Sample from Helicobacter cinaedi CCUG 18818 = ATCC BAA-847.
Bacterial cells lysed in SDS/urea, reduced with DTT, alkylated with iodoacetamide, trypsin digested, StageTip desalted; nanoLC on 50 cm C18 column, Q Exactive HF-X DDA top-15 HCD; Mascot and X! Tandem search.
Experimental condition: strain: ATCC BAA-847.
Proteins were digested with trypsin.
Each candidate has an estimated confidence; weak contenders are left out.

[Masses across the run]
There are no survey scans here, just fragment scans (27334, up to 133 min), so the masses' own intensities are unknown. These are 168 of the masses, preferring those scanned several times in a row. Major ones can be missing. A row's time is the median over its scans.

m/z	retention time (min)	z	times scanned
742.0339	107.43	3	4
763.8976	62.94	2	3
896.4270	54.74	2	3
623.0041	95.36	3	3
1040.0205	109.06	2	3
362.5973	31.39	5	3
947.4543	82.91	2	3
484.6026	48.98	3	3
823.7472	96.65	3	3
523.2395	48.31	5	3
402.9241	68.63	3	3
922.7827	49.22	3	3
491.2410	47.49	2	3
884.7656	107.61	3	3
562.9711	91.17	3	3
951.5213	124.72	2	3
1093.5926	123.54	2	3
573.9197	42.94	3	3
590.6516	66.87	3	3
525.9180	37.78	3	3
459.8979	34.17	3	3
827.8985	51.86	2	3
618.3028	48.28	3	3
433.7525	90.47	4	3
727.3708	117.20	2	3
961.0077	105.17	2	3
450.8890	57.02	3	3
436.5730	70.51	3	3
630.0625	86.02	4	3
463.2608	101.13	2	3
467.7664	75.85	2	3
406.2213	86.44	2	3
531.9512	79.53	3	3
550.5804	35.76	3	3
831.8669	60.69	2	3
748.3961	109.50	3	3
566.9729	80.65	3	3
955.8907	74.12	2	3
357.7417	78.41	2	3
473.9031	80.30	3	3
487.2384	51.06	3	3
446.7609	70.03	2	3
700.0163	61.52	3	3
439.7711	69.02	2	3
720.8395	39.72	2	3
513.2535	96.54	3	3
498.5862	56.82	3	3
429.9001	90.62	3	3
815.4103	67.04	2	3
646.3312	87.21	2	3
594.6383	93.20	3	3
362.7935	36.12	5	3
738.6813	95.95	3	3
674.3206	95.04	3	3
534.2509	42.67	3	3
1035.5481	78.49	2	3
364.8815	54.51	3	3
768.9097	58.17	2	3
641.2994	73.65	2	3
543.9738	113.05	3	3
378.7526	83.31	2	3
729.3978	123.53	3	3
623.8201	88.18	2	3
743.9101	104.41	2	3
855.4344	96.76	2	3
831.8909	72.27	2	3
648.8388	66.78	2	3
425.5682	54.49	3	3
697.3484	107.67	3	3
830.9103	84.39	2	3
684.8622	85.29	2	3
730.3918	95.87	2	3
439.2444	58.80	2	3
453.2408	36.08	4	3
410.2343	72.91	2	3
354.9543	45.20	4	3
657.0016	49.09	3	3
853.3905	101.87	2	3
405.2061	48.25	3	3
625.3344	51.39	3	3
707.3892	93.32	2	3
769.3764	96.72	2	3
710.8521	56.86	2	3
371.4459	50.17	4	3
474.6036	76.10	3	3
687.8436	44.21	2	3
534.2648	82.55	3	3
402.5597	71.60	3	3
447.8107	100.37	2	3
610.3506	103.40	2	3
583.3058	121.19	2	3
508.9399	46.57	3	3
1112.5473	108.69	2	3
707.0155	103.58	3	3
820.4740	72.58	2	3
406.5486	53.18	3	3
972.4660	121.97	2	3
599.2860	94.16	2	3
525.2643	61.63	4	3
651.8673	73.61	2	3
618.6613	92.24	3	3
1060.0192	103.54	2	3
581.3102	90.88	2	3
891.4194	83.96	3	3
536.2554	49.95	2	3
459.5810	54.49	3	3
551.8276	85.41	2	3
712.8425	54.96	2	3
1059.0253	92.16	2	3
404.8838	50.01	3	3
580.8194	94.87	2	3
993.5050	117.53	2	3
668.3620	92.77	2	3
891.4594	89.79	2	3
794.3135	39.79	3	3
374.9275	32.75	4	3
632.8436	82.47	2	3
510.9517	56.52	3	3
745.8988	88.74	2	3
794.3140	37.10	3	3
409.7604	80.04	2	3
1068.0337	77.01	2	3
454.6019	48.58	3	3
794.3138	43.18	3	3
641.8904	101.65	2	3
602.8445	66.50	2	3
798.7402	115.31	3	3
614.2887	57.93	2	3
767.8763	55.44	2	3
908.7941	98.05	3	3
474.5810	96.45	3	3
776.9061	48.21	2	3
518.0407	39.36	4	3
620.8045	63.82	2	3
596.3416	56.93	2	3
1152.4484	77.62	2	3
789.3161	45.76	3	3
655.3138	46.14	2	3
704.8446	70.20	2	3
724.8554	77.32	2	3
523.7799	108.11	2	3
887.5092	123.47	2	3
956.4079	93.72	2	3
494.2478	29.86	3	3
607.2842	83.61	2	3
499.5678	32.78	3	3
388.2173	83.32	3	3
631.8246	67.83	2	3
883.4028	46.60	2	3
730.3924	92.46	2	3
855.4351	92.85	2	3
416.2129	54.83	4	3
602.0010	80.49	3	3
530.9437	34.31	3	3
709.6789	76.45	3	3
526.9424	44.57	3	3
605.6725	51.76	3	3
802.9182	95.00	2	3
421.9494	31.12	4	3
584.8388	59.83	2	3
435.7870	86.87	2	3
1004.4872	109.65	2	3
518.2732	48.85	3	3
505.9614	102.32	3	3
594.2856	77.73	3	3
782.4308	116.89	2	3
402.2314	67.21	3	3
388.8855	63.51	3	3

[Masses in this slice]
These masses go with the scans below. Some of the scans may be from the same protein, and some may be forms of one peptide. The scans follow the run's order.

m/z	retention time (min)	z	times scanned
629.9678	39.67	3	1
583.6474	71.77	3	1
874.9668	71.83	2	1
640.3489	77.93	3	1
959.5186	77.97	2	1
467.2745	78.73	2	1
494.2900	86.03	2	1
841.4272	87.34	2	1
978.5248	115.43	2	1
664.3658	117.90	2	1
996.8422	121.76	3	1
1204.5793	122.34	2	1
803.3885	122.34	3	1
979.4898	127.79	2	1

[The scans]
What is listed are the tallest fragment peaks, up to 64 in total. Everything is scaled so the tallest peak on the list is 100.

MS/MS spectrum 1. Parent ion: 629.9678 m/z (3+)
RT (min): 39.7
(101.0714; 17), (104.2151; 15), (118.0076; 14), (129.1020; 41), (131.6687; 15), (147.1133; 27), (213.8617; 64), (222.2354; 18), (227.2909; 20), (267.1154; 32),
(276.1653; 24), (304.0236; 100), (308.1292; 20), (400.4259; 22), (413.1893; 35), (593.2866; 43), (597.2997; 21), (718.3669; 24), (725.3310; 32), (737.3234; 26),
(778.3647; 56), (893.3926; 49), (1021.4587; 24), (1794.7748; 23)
Match: no confident match

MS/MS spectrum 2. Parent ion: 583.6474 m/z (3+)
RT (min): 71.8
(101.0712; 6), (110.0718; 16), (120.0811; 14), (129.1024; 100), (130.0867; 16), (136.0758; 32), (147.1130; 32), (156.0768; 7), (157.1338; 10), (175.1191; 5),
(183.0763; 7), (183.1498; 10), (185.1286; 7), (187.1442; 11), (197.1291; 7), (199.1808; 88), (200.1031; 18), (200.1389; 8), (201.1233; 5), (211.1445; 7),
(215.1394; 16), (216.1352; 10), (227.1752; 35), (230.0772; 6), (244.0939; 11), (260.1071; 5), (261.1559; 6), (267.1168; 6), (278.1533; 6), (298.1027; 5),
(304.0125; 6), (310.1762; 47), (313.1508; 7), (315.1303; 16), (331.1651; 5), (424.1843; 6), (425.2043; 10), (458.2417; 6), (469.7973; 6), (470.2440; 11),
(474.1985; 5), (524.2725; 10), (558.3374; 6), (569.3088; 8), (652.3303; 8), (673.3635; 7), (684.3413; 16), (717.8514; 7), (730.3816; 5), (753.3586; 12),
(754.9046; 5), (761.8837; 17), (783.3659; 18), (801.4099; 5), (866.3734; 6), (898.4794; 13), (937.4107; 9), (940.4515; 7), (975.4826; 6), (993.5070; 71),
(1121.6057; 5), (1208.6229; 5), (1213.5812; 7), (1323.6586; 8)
Match: LLAQDSKPIMQVDYK
Probability correct: 99%
Annotated peaks:
- 147.1130: y1+ +K
- 310.1762: y2+ +Y
- 425.2043: y3+ +D
- 524.2725: y4+ +V
- 652.3303: y5+ +Q
- 783.3659: y6+ +M
- 993.5070: y8+ +PI
- 1121.6057: y9+ +K
- 1208.6229: y10+ +S
- 1323.6586: y11+ +D
- 761.8837: y13++ +AQ
- 227.1752: b2+ +LL
- 129.1024: y1-H2O+
- 130.0867: y1-NH3+
- 717.8514: y12-NH3++
- 199.1808: a2+
- 157.1338: internal LA-CO
- 183.1498: internal PI-CO
- 185.1286: internal LA
- 200.1031: internal AQ
- 211.1445: internal PI
- 216.1352: internal SK
- 244.0939: internal QD
- 260.1071: internal MQ
- 315.1303: internal AQD
- 470.2440: internal PIMQ
- 474.1985: internal MQVD
- 569.3088: internal PIMQV
- 684.3413: internal PIMQVD
- 101.0712: imm. Q
- 136.0758: imm. Y

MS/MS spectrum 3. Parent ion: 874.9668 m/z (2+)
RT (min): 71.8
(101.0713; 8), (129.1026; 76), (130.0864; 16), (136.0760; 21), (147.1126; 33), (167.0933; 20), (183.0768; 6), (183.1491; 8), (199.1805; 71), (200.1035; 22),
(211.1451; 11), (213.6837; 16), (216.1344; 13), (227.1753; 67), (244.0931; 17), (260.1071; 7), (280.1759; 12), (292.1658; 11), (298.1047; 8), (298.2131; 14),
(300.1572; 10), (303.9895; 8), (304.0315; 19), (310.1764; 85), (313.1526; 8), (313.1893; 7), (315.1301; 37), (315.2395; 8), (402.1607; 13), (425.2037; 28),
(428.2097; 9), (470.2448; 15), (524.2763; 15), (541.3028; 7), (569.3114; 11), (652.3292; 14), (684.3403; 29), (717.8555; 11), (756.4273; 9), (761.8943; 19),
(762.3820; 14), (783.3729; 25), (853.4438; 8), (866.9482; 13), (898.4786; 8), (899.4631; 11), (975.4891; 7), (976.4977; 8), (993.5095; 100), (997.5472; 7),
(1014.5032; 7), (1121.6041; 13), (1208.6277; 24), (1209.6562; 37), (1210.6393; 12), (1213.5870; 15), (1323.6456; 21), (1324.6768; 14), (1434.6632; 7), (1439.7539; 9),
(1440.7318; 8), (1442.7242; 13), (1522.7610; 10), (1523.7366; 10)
The same neutral mass as scan 2, at another charge and at about the same time. Recurring here: scan 2's y2+, y3+, y4+, y5+, y6+, y8+, y9+ and y10+.
Match: LLAQDSKPIMQVDYK
Probability correct: 99%
Annotated peaks:
- 147.1126: y1+ +K
- 310.1764: y2+ +Y
- 425.2037: y3+ +D
- 524.2763: y4+ +V
- 652.3292: y5+ +Q
- 783.3729: y6+ +M
- 993.5095: y8+ +PI
- 1121.6041: y9+ +K
- 1208.6277: y10+ +S
- 1522.7610: y13+ +AQD
- 227.1753: b2+ +LL
- 298.2131: b3+ +A
- 541.3028: b5+ +QD
- 756.4273: b7+ +SK
- 1439.7539: b13+
- 129.1026: y1-H2O+
- 130.0864: y1-NH3+
- 292.1658: y2-H2O+
- 975.4891: y8-H2O+
- 717.8555: y12-NH3++
- 199.1805: a2+
- 183.1491: internal PI-CO
- 200.1035: internal AQ
- 211.1451: internal PI
- 216.1344: internal SK
- 244.0931: internal QD
- 260.1071: internal MQ
- 313.1893: internal LAQ
- 315.1301: internal AQD
- 402.1607: internal AQDS
- 470.2448: internal PIMQ
- 569.3114: internal PIMQV
- 684.3403: internal PIMQVD
- 101.0713: imm. Q
- 136.0760: imm. Y
- 976.4977: y8-H2O+ M+1

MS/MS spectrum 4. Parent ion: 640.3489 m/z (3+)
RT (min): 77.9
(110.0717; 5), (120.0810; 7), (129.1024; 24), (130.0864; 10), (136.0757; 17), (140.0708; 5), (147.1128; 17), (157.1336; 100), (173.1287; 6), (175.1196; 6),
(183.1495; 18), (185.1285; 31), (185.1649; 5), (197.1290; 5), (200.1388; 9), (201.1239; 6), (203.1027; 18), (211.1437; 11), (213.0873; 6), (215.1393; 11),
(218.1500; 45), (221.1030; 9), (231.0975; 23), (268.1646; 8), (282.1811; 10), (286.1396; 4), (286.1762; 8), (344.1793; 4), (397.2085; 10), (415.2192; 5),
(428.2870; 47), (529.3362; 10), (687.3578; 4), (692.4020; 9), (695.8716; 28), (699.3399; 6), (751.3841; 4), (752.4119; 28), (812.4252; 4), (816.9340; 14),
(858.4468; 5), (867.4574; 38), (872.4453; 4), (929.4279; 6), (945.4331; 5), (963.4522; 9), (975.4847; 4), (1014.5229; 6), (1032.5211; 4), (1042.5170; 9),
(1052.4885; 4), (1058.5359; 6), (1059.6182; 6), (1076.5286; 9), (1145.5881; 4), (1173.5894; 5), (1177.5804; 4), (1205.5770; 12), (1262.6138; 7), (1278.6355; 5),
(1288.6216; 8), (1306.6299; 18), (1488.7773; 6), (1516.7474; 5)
Match: AITEIGERENIYTPIAK at M+1
Probability correct: 99%
Annotated peaks:
- 147.1128: y1+ +K
- 218.1500: y2+ +A
- 428.2870: y4+ +PI
- 529.3362: y5+ +T
- 692.4020: y6+ +Y
- 695.8716: y12++
- 752.4119: y13++ +I
- 816.9340: y14++ +E
- 867.4574: y15++ +T
- 185.1285: b2+ +AI
- 286.1762: b3+ +T
- 415.2192: b4+ +E
- 129.1024: y1-H2O+
- 130.0864: y1-NH3+
- 200.1388: y2-H2O+
- 201.1239: y2-NH3+
- 687.3578: y12-NH3++
- 858.4468: y15-H2O++
- 268.1646: b3-H2O+
- 397.2085: b4-H2O+
- 157.1336: a2+
- 183.1495: internal PI-CO
- 197.1290: internal IT-H2O
- 203.1027: internal TE-CO
- 211.1437: internal PI
- 213.0873: internal TE-H2O
- 215.1393: internal IT
- 231.0975: internal TE
- 282.1811: internal PIA
- 344.1793: internal ITE
- 136.0757: imm. Y

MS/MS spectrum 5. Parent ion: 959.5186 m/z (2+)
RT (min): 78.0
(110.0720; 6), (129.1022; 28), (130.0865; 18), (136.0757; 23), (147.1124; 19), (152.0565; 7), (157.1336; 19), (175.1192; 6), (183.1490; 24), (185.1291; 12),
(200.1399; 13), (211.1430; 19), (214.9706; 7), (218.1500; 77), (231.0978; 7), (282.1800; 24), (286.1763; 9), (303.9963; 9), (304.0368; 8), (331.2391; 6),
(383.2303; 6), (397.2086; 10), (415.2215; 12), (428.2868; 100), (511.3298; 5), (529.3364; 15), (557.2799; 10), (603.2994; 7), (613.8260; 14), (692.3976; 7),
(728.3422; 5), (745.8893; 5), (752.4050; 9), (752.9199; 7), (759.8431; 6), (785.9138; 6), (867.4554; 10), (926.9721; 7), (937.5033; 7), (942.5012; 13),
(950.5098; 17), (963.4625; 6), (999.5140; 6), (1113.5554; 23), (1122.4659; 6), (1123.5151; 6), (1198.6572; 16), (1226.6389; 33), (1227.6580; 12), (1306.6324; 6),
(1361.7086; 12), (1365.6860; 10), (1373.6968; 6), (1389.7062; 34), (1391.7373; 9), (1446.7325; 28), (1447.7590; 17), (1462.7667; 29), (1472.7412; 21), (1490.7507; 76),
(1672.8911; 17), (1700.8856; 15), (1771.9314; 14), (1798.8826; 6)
Match: AITEIGERENIYTPIAK
Probability correct: 99%
Annotated peaks:
- 147.1124: y1+ +K
- 218.1500: y2+ +A
- 331.2391: y3+ +I
- 428.2868: y4+ +P
- 529.3364: y5+ +T
- 692.3976: y6+ +Y
- 752.4050: y13++
- 867.4554: y15++ +TE
- 185.1291: b2+ +AI
- 286.1763: b3+ +T
- 415.2215: b4+ +E
- 999.5140: b9+
- 1113.5554: b10+ +N
- 557.2799: b10++
- 1226.6389: b11+ +I
- 613.8260: b11++
- 1389.7062: b12+ +Y
- 1490.7507: b13+ +T
- 745.8893: b13++
- 1700.8856: b15+ +PI
- 1771.9314: b16+ +A
- 129.1022: y1-H2O+
- 130.0865: y1-NH3+
- 200.1399: y2-H2O+
- 511.3298: y5-H2O+
- 1373.6968: y12-NH3+
- 397.2086: b4-H2O+
- 1472.7412: b13-H2O+
- 157.1336: a2+
- 1361.7086: a12+
- 1672.8911: a15+
- 950.5098: prec-H2O++
- 183.1490: internal PI-CO
- 211.1430: internal PI
- 231.0978: internal TE
- 282.1800: internal PIA
- 383.2303: internal TPIA
- 136.0757: imm. Y

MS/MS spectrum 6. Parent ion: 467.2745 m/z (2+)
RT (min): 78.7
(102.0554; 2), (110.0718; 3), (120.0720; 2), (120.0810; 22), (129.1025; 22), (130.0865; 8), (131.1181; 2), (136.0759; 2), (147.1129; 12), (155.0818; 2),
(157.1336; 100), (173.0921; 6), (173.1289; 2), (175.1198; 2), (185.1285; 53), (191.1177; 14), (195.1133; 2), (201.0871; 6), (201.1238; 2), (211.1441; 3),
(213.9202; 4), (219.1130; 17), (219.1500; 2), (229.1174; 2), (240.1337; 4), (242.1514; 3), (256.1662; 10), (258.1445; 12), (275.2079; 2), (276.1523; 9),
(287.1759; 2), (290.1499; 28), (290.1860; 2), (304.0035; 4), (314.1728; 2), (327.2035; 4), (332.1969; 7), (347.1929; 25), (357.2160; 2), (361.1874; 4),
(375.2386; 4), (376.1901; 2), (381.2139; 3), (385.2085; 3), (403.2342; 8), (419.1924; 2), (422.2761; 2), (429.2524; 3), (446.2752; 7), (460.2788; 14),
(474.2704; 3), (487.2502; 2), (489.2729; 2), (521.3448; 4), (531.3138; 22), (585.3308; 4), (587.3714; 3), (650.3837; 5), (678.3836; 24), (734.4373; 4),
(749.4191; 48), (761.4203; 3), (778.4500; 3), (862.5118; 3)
Match: ALAFALAEK
Probability correct: 99%
Annotated peaks:
- 147.1129: y1+ +K
- 276.1523: y2+ +E
- 347.1929: y3+ +A
- 460.2788: y4+ +L
- 531.3138: y5+ +A
- 678.3836: y6+ +F
- 749.4191: y7+ +A
- 862.5118: y8+ +L
- 185.1285: b2+ +AL
- 256.1662: b3+ +A
- 403.2342: b4+ +F
- 474.2704: b5+ +A
- 129.1025: y1-H2O+
- 130.0865: y1-NH3+
- 258.1445: y2-H2O+
- 157.1336: a2+
- 375.2386: a4+
- 446.2752: a5+
- 173.0921: internal AE-CO
- 191.1177: internal AF-CO
- 201.0871: internal AE
- 219.1130: internal AF
- 290.1499: internal AFA
- 314.1728: internal LAE
- 332.1969: internal LAF
- 385.2085: internal ALAE
- 102.0554: imm. E
- 120.0810: imm. F

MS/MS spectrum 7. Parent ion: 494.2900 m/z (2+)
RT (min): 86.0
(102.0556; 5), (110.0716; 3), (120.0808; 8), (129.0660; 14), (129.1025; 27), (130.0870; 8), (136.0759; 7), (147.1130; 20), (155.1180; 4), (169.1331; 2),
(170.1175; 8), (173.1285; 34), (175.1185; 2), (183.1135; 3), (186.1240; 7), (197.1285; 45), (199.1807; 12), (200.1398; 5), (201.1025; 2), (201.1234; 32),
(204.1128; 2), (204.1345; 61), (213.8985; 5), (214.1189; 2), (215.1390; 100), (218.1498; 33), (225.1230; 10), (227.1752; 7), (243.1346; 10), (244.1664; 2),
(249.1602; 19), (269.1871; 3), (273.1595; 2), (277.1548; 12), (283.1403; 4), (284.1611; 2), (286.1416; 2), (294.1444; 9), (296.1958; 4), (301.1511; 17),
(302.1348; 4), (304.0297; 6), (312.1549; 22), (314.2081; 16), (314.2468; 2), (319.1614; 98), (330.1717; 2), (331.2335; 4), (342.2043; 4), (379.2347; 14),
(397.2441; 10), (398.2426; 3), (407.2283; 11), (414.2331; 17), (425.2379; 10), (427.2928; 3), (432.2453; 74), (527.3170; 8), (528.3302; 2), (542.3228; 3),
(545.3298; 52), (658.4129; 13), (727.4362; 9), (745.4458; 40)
Match: EISLILN[Deamidated]GK
Probability correct: 99%
Annotated peaks:
- 147.1130: y1+ +K
- 204.1345: y2+ +G
- 319.1614: y3+ +N[Deamidated]
- 432.2453: y4+ +L
- 545.3298: y5+ +I
- 658.4129: y6+ +L
- 745.4458: y7+ +S
- 243.1346: b2+ +EI
- 129.1025: y1-H2O+
- 130.0870: y1-NH3+
- 186.1240: y2-H2O+
- 301.1511: y3-H2O+
- 302.1348: y3-NH3+
- 414.2331: y4-H2O+
- 727.4362: y7-H2O+
- 225.1230: b2-H2O+
- 312.1549: b3-H2O+
- 425.2379: b4-H2O+
- 102.0556: a1+
- 215.1390: a2+
- 173.1285: internal IS-CO
- 183.1135: internal IS-H2O
- 199.1807: internal LI-CO
- 201.1234: internal IS
- 227.1752: internal LI
- 286.1416: internal LN[Deamidated]G
- 296.1958: internal ISL-H2O
- 314.2081: internal ISL
- 342.2043: internal ILN[Deamidated]
- 427.2928: internal ISLI

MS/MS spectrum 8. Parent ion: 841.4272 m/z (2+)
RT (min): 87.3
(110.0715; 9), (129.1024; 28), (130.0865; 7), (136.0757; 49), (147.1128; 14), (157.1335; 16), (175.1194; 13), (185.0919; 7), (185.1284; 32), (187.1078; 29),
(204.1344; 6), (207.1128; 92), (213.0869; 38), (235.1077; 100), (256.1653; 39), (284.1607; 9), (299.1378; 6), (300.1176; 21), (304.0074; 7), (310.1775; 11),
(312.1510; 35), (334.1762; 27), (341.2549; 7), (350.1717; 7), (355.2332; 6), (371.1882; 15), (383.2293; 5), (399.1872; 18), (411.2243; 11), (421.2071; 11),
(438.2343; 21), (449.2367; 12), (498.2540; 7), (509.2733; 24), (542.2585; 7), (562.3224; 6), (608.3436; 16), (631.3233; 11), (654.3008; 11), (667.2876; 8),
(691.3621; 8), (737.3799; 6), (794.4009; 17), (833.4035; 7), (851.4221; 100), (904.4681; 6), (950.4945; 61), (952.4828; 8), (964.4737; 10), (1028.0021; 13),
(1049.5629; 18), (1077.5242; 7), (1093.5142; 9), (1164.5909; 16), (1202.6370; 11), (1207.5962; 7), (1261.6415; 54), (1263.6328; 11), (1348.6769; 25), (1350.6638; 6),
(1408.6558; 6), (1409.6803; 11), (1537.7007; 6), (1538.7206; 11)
Match: AYVSPDVVGGEVAGAYK
Probability correct: 99%
Annotated peaks:
- 147.1128: y1+ +K
- 310.1775: y2+ +Y
- 438.2343: y4+ +GA
- 509.2733: y5+ +A
- 608.3436: y6+ +V
- 737.3799: y7+ +E
- 794.4009: y8+ +G
- 851.4221: y9+ +G
- 950.4945: y10+ +V
- 1049.5629: y11+ +V
- 1164.5909: y12+ +D
- 1261.6415: y13+ +P
- 631.3233: y13++
- 1348.6769: y14+ +S
- 235.1077: b2+ +AY
- 334.1762: b3+ +V
- 421.2071: b4+ +S
- 129.1024: y1-H2O+
- 130.0865: y1-NH3+
- 207.1128: a2+
- 185.0919: internal SP
- 187.1078: internal VS
- 213.0869: internal PD
- 284.1607: internal VSP
- 300.1176: internal SPD
- 350.1717: internal YVS
- 399.1872: internal VSPD
- 411.2243: internal PDVV
- 136.0757: imm. Y
Looks chimeric with: IAALVSSTLKESDIEIC[Carbamidomethyl]EIHHR [z=3] - y1+ 175.1194, b2+ 185.1284, b3+ 256.1653, y3+ 449.2367, y4+ 562.3224, y5+ 691.3621, y7+ 964.4737, y8+ 1093.5142, y11+ 1408.6558, y12+ 1537.7007

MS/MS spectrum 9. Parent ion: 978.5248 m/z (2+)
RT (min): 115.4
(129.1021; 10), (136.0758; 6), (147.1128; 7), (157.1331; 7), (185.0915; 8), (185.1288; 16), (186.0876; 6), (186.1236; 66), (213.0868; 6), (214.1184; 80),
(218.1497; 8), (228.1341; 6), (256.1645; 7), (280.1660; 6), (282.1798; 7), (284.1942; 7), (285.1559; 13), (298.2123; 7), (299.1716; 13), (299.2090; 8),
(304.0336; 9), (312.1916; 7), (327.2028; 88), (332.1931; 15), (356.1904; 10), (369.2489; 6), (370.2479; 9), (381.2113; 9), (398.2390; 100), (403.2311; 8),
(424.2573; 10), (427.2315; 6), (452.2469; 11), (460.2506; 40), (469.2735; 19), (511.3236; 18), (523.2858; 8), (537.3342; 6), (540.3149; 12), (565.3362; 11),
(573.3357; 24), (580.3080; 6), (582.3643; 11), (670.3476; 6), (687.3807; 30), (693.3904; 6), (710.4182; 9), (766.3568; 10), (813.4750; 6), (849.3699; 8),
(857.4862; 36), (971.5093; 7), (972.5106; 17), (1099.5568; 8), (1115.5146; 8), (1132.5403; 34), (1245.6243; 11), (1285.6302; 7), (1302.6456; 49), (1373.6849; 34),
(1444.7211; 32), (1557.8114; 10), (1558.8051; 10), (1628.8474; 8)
Match: NVIAIAAGIC[Carbamidomethyl]DGLNLGANAK at M+1
Probability correct: 99%
Annotated peaks:
- 147.1128: y1+ +K
- 218.1497: y2+ +A
- 332.1931: y3+ +N
- 403.2311: y4+ +A
- 460.2506: y5+ +G
- 573.3357: y6+ +L
- 687.3807: y7+ +N
- 857.4862: y9+ +GL
- 972.5106: y10+ +D
- 1132.5403: y11+ +C[Carbamidomethyl]
- 1245.6243: y12+ +I
- 1302.6456: y13+ +G
- 1373.6849: y14+ +A
- 1444.7211: y15+ +A
- 1557.8114: y16+ +I
- 1628.8474: y17+ +A
- 214.1184: b2+ +NV
- 327.2028: b3+ +I
- 398.2390: b4+ +A
- 511.3236: b5+ +I
- 582.3643: b6+ +A
- 710.4182: b8+ +AG
- 129.1021: y1-H2O+
- 670.3476: y7-NH3+
- 1115.5146: y11-NH3+
- 1285.6302: y13-NH3+
- 381.2113: b4-NH3+
- 565.3362: b6-NH3+
- 693.3904: b8-NH3+
- 186.1236: a2+
- 299.2090: a3+
- 370.2479: a4+
- 157.1331: internal IA-CO
- 185.1288: internal IA
- 186.0876: internal AN
- 228.1341: internal LN
- 256.1645: internal AIA
- 284.1942: internal VIA
- 285.1559: internal GLN
- 298.2123: internal IAI
- 356.1904: internal NLGA
- 369.2489: internal IAIA
- 1558.8051: y16+ M+1

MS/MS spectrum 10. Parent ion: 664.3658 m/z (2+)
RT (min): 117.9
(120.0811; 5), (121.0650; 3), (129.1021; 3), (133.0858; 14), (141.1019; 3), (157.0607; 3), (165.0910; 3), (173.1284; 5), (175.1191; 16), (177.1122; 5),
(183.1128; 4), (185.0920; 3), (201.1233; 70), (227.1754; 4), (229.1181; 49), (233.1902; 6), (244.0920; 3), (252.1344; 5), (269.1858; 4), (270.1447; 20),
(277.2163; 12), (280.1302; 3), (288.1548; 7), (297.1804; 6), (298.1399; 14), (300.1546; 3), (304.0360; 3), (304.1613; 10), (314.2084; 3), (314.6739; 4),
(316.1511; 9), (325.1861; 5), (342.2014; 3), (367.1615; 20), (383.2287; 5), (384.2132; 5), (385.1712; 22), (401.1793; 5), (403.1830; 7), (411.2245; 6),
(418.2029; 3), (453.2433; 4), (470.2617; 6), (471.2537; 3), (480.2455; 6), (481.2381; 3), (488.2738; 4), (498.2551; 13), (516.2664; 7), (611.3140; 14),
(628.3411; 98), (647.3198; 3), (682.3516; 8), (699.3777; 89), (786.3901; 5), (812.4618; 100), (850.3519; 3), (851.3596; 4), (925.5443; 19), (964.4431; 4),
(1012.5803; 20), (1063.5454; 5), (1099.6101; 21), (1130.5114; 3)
Match: DLSSLLAPLNER
Probability correct: 99%
Annotated peaks:
- 175.1191: y1+ +R
- 304.1613: y2+ +E
- 418.2029: y3+ +N
- 628.3411: y5+ +PL
- 699.3777: y6+ +A
- 812.4618: y7+ +L
- 925.5443: y8+ +L
- 1012.5803: y9+ +S
- 1099.6101: y10+ +S
- 229.1181: b2+ +DL
- 316.1511: b3+ +S
- 403.1830: b4+ +S
- 516.2664: b5+ +L
- 401.1793: y3-NH3+
- 611.3140: y5-NH3+
- 682.3516: y6-NH3+
- 298.1399: b3-H2O+
- 385.1712: b4-H2O+
- 498.2551: b5-H2O+
- 201.1233: a2+
- 288.1548: a3+
- 488.2738: a5+
- 227.1754: internal LL
- 244.0920: internal NE
- 314.2084: internal SLL
- 325.1861: internal PLN

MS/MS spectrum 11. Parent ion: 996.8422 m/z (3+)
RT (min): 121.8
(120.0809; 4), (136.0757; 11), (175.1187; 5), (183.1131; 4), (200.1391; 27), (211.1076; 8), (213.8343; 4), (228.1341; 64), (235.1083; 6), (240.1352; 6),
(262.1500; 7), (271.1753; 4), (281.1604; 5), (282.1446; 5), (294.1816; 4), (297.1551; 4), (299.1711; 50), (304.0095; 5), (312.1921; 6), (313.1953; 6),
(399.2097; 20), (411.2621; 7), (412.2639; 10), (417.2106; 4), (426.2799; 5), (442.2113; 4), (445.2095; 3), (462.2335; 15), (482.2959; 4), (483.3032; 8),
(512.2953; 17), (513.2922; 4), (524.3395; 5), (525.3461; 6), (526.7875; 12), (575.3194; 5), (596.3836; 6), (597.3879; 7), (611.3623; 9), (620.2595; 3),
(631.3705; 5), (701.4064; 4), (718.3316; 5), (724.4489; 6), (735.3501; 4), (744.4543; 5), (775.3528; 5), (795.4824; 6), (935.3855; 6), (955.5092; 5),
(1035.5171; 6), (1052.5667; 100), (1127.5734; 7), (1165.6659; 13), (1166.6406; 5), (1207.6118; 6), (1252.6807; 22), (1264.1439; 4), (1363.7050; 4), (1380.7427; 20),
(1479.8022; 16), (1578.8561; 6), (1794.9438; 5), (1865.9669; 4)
Match: NLAYLC[Carbamidomethyl]GPSFASEVVQSLPC[Carbamidomethyl]ALVIHSR
Probability correct: 99%
Annotated peaks:
- 175.1187: y1+ +R
- 262.1500: y2+ +S
- 399.2097: y3+ +H
- 512.2953: y4+ +I
- 611.3623: y5+ +V
- 724.4489: y6+ +L
- 795.4824: y7+ +A
- 955.5092: y8+ +C[Carbamidomethyl]
- 1052.5667: y9+ +P
- 526.7875: y9++
- 1252.6807: y11+ +SL
- 1380.7427: y12+ +Q
- 1479.8022: y13+ +V
- 1794.9438: y16+ +SEV
- 1865.9669: y17+ +A
- 1127.5734: y21++
- 1207.6118: y22++ +C[Carbamidomethyl]
- 1264.1439: y23++ +L
- 228.1341: b2+ +NL
- 299.1711: b3+ +A
- 462.2335: b4+ +Y
- 575.3194: b5+ +L
- 735.3501: b6+ +C[Carbamidomethyl]
- 1363.7050: y12-NH3+
- 211.1076: b2-NH3+
- 281.1604: b3-H2O+
- 282.1446: b3-NH3+
- 445.2095: b4-NH3+
- 775.3528: b7-NH3+
- 200.1391: a2+
- 271.1753: a3+
- 235.1083: internal AY
- 442.2113: internal LPC[Carbamidomethyl]A
- 120.0809: imm. F
- 136.0757: imm. Y

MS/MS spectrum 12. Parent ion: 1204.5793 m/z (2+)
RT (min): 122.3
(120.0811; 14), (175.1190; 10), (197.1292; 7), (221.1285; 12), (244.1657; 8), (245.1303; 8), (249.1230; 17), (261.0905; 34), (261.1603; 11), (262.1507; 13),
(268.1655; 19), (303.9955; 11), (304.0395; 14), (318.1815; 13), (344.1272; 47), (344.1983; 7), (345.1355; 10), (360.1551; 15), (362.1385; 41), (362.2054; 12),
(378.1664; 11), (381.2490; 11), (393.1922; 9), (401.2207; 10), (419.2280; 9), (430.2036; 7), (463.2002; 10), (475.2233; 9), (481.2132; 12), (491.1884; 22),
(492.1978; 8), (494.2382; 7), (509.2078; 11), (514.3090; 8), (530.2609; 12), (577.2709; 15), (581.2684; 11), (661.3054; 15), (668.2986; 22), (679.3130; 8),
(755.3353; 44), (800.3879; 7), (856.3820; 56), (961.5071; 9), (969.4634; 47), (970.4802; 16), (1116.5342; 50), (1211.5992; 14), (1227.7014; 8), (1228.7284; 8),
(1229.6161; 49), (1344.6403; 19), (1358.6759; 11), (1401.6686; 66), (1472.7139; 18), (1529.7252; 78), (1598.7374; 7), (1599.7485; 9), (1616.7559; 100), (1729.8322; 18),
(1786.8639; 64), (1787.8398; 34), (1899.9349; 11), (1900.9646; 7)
Match: METFLGLSGAGDLFLTSSSTMSR
Probability correct: 99%
Annotated peaks:
- 175.1190: y1+ +R
- 262.1507: y2+ +S
- 393.1922: y3+ +M
- 494.2382: y4+ +T
- 581.2684: y5+ +S
- 668.2986: y6+ +S
- 755.3353: y7+ +S
- 856.3820: y8+ +T
- 969.4634: y9+ +L
- 1116.5342: y10+ +F
- 1229.6161: y11+ +L
- 1344.6403: y12+ +D
- 1401.6686: y13+ +G
- 1472.7139: y14+ +A
- 1529.7252: y15+ +G
- 1616.7559: y16+ +S
- 1729.8322: y17+ +L
- 1786.8639: y18+ +G
- 1899.9349: y19+ +L
- 261.0905: b2+ +ME
- 362.1385: b3+ +T
- 509.2078: b4+ +F
- 679.3130: b6+ +LG
- 1211.5992: y11-H2O+
- 1598.7374: y16-H2O+
- 344.1272: b3-H2O+
- 661.3054: b6-H2O+
- 481.2132: a4+
- 221.1285: internal TF-CO
- 249.1230: internal TF
- 261.1603: internal FL
- 318.1815: internal FLG
- 344.1983: internal TFL-H2O
- 360.1551: internal ETF-H2O
- 362.2054: internal TFL
- 378.1664: internal ETF
- 419.2280: internal TFLG
- 120.0811: imm. F
- 1599.7485: y16-H2O+ M+1

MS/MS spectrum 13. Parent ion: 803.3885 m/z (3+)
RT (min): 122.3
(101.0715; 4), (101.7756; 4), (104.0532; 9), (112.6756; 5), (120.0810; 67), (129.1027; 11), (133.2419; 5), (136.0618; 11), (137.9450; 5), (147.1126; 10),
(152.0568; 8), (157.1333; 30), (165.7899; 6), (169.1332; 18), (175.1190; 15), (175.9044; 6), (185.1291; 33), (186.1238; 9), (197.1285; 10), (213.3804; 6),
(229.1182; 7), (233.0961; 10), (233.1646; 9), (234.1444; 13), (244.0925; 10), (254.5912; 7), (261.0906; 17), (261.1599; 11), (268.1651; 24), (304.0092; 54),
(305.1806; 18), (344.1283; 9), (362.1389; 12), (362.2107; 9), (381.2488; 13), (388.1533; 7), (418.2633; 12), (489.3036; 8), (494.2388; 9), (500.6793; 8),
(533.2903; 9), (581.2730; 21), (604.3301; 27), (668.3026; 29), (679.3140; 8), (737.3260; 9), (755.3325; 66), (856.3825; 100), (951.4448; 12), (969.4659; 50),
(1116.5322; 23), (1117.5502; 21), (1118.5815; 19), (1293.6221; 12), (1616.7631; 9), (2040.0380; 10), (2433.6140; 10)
Same neutral mass as scan 12, in a different charge state and at about the same time. The peaks in common include scan 12's y4+, y5+, y6+, y7+, y8+, y9+, y10+ and y16+.
Match: METFLGLSGAGDLFLTSSSTMSR
Probability correct: 99%
Annotated peaks:
- 175.1190: y1+ +R
- 494.2388: y4+ +TMS
- 581.2730: y5+ +S
- 668.3026: y6+ +S
- 755.3325: y7+ +S
- 856.3825: y8+ +T
- 969.4659: y9+ +L
- 1116.5322: y10+ +F
- 1616.7631: y16+
- 261.0906: b2+ +ME
- 362.1389: b3+ +T
- 679.3140: b6+ +FLG
- 737.3260: y7-H2O+
- 951.4448: y9-H2O+
- 344.1283: b3-H2O+
- 233.0961: a2+
- 229.1182: internal DL
- 233.1646: internal FL-CO
- 244.0925: internal AGD
- 261.1599: internal FL
- 104.0532: imm. M
- 120.0810: imm. F

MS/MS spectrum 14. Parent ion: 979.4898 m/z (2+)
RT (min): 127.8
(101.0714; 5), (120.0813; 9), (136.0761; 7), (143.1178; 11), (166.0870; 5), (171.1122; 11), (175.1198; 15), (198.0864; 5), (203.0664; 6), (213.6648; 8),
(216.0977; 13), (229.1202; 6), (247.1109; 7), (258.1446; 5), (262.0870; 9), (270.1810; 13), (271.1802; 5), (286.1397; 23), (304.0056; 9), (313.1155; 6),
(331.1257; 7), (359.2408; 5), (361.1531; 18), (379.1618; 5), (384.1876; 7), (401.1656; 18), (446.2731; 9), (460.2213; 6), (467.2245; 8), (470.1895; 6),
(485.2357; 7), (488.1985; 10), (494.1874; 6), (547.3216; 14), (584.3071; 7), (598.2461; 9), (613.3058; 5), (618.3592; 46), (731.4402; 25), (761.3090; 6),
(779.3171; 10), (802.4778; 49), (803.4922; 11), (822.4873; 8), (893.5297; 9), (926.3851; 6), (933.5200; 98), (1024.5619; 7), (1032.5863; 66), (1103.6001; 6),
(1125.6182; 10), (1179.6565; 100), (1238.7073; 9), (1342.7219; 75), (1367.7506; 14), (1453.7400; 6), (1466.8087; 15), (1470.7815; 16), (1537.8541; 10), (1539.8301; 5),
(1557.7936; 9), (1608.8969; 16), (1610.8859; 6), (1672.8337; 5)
Match: DGLDSQYFVMAIATSALR
Probability correct: 99%
Annotated peaks:
- 175.1198: y1+ +R
- 359.2408: y3+ +AL
- 446.2731: y4+ +S
- 547.3216: y5+ +T
- 618.3592: y6+ +A
- 731.4402: y7+ +I
- 802.4778: y8+ +A
- 933.5200: y9+ +M
- 1032.5863: y10+ +V
- 1179.6565: y11+ +F
- 1342.7219: y12+ +Y
- 1470.7815: y13+ +Q
- 1557.7936: y14+ +S
- 1672.8337: y15+ +D
- 286.1397: b3+ +DGL
- 401.1656: b4+ +D
- 488.1985: b5+ +S
- 779.3171: b7+ +QY
- 926.3851: b8+ +F
- 271.1802: y2-NH3+
- 1453.7400: y13-NH3+
- 470.1895: b5-H2O+
- 598.2461: b6-H2O+
- 761.3090: b7-H2O+
- 258.1446: a3+
- 143.1178: internal GL-CO
- 171.1122: internal GL
- 198.0864: internal SQ-H2O
- 203.0664: internal DS
- 216.0977: internal SQ
- 229.1202: internal LD
- 313.1155: internal DSQ-H2O
- 331.1257: internal DSQ
- 361.1531: internal SQY-H2O
- 379.1618: internal SQY
- 494.1874: internal DSQY
- 101.0714: imm. Q
- 120.0813: imm. F
- 136.0761: imm. Y

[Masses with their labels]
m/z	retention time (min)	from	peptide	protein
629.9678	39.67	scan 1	unknown	-
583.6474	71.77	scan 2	LLAQDSKPIMQVDYK	gpsA
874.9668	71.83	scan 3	LLAQDSKPIMQVDYK	gpsA
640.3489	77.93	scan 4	AITEIGERENIYTPIAK at M+1	gpsA
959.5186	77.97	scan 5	AITEIGERENIYTPIAK	gpsA
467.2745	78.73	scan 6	ALAFALAEK	gpsA
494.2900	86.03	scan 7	EISLILN[Deamidated]GK	gpsA
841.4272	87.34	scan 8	AYVSPDVVGGEVAGAYK	gpsA
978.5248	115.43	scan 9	NVIAIAAGIC[Carbamidomethyl]DGLNLGANAK at M+1	gpsA
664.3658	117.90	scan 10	DLSSLLAPLNER	gpsA
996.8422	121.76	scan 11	NLAYLC[Carbamidomethyl]GPSFASEVVQSLPC[Carbamidomethyl]ALVIHSR	gpsA
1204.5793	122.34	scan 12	METFLGLSGAGDLFLTSSSTMSR	gpsA
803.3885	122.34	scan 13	METFLGLSGAGDLFLTSSSTMSR	gpsA
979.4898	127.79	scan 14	DGLDSQYFVMAIATSALR	gpsA

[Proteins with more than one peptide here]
- Scans 2, 3, 4, 5, 6, 7, 8, 9, 10, 11, 12, 13 and 14: 10 peptides of Glycerol-3-phosphate dehydrogenase [NAD(P)+] (gpsA, A0AAI8QHT1). These scans cover residues 14-22, 32-76, 117-143, 161-197, 219-241 and 274-299 of its 310 residues.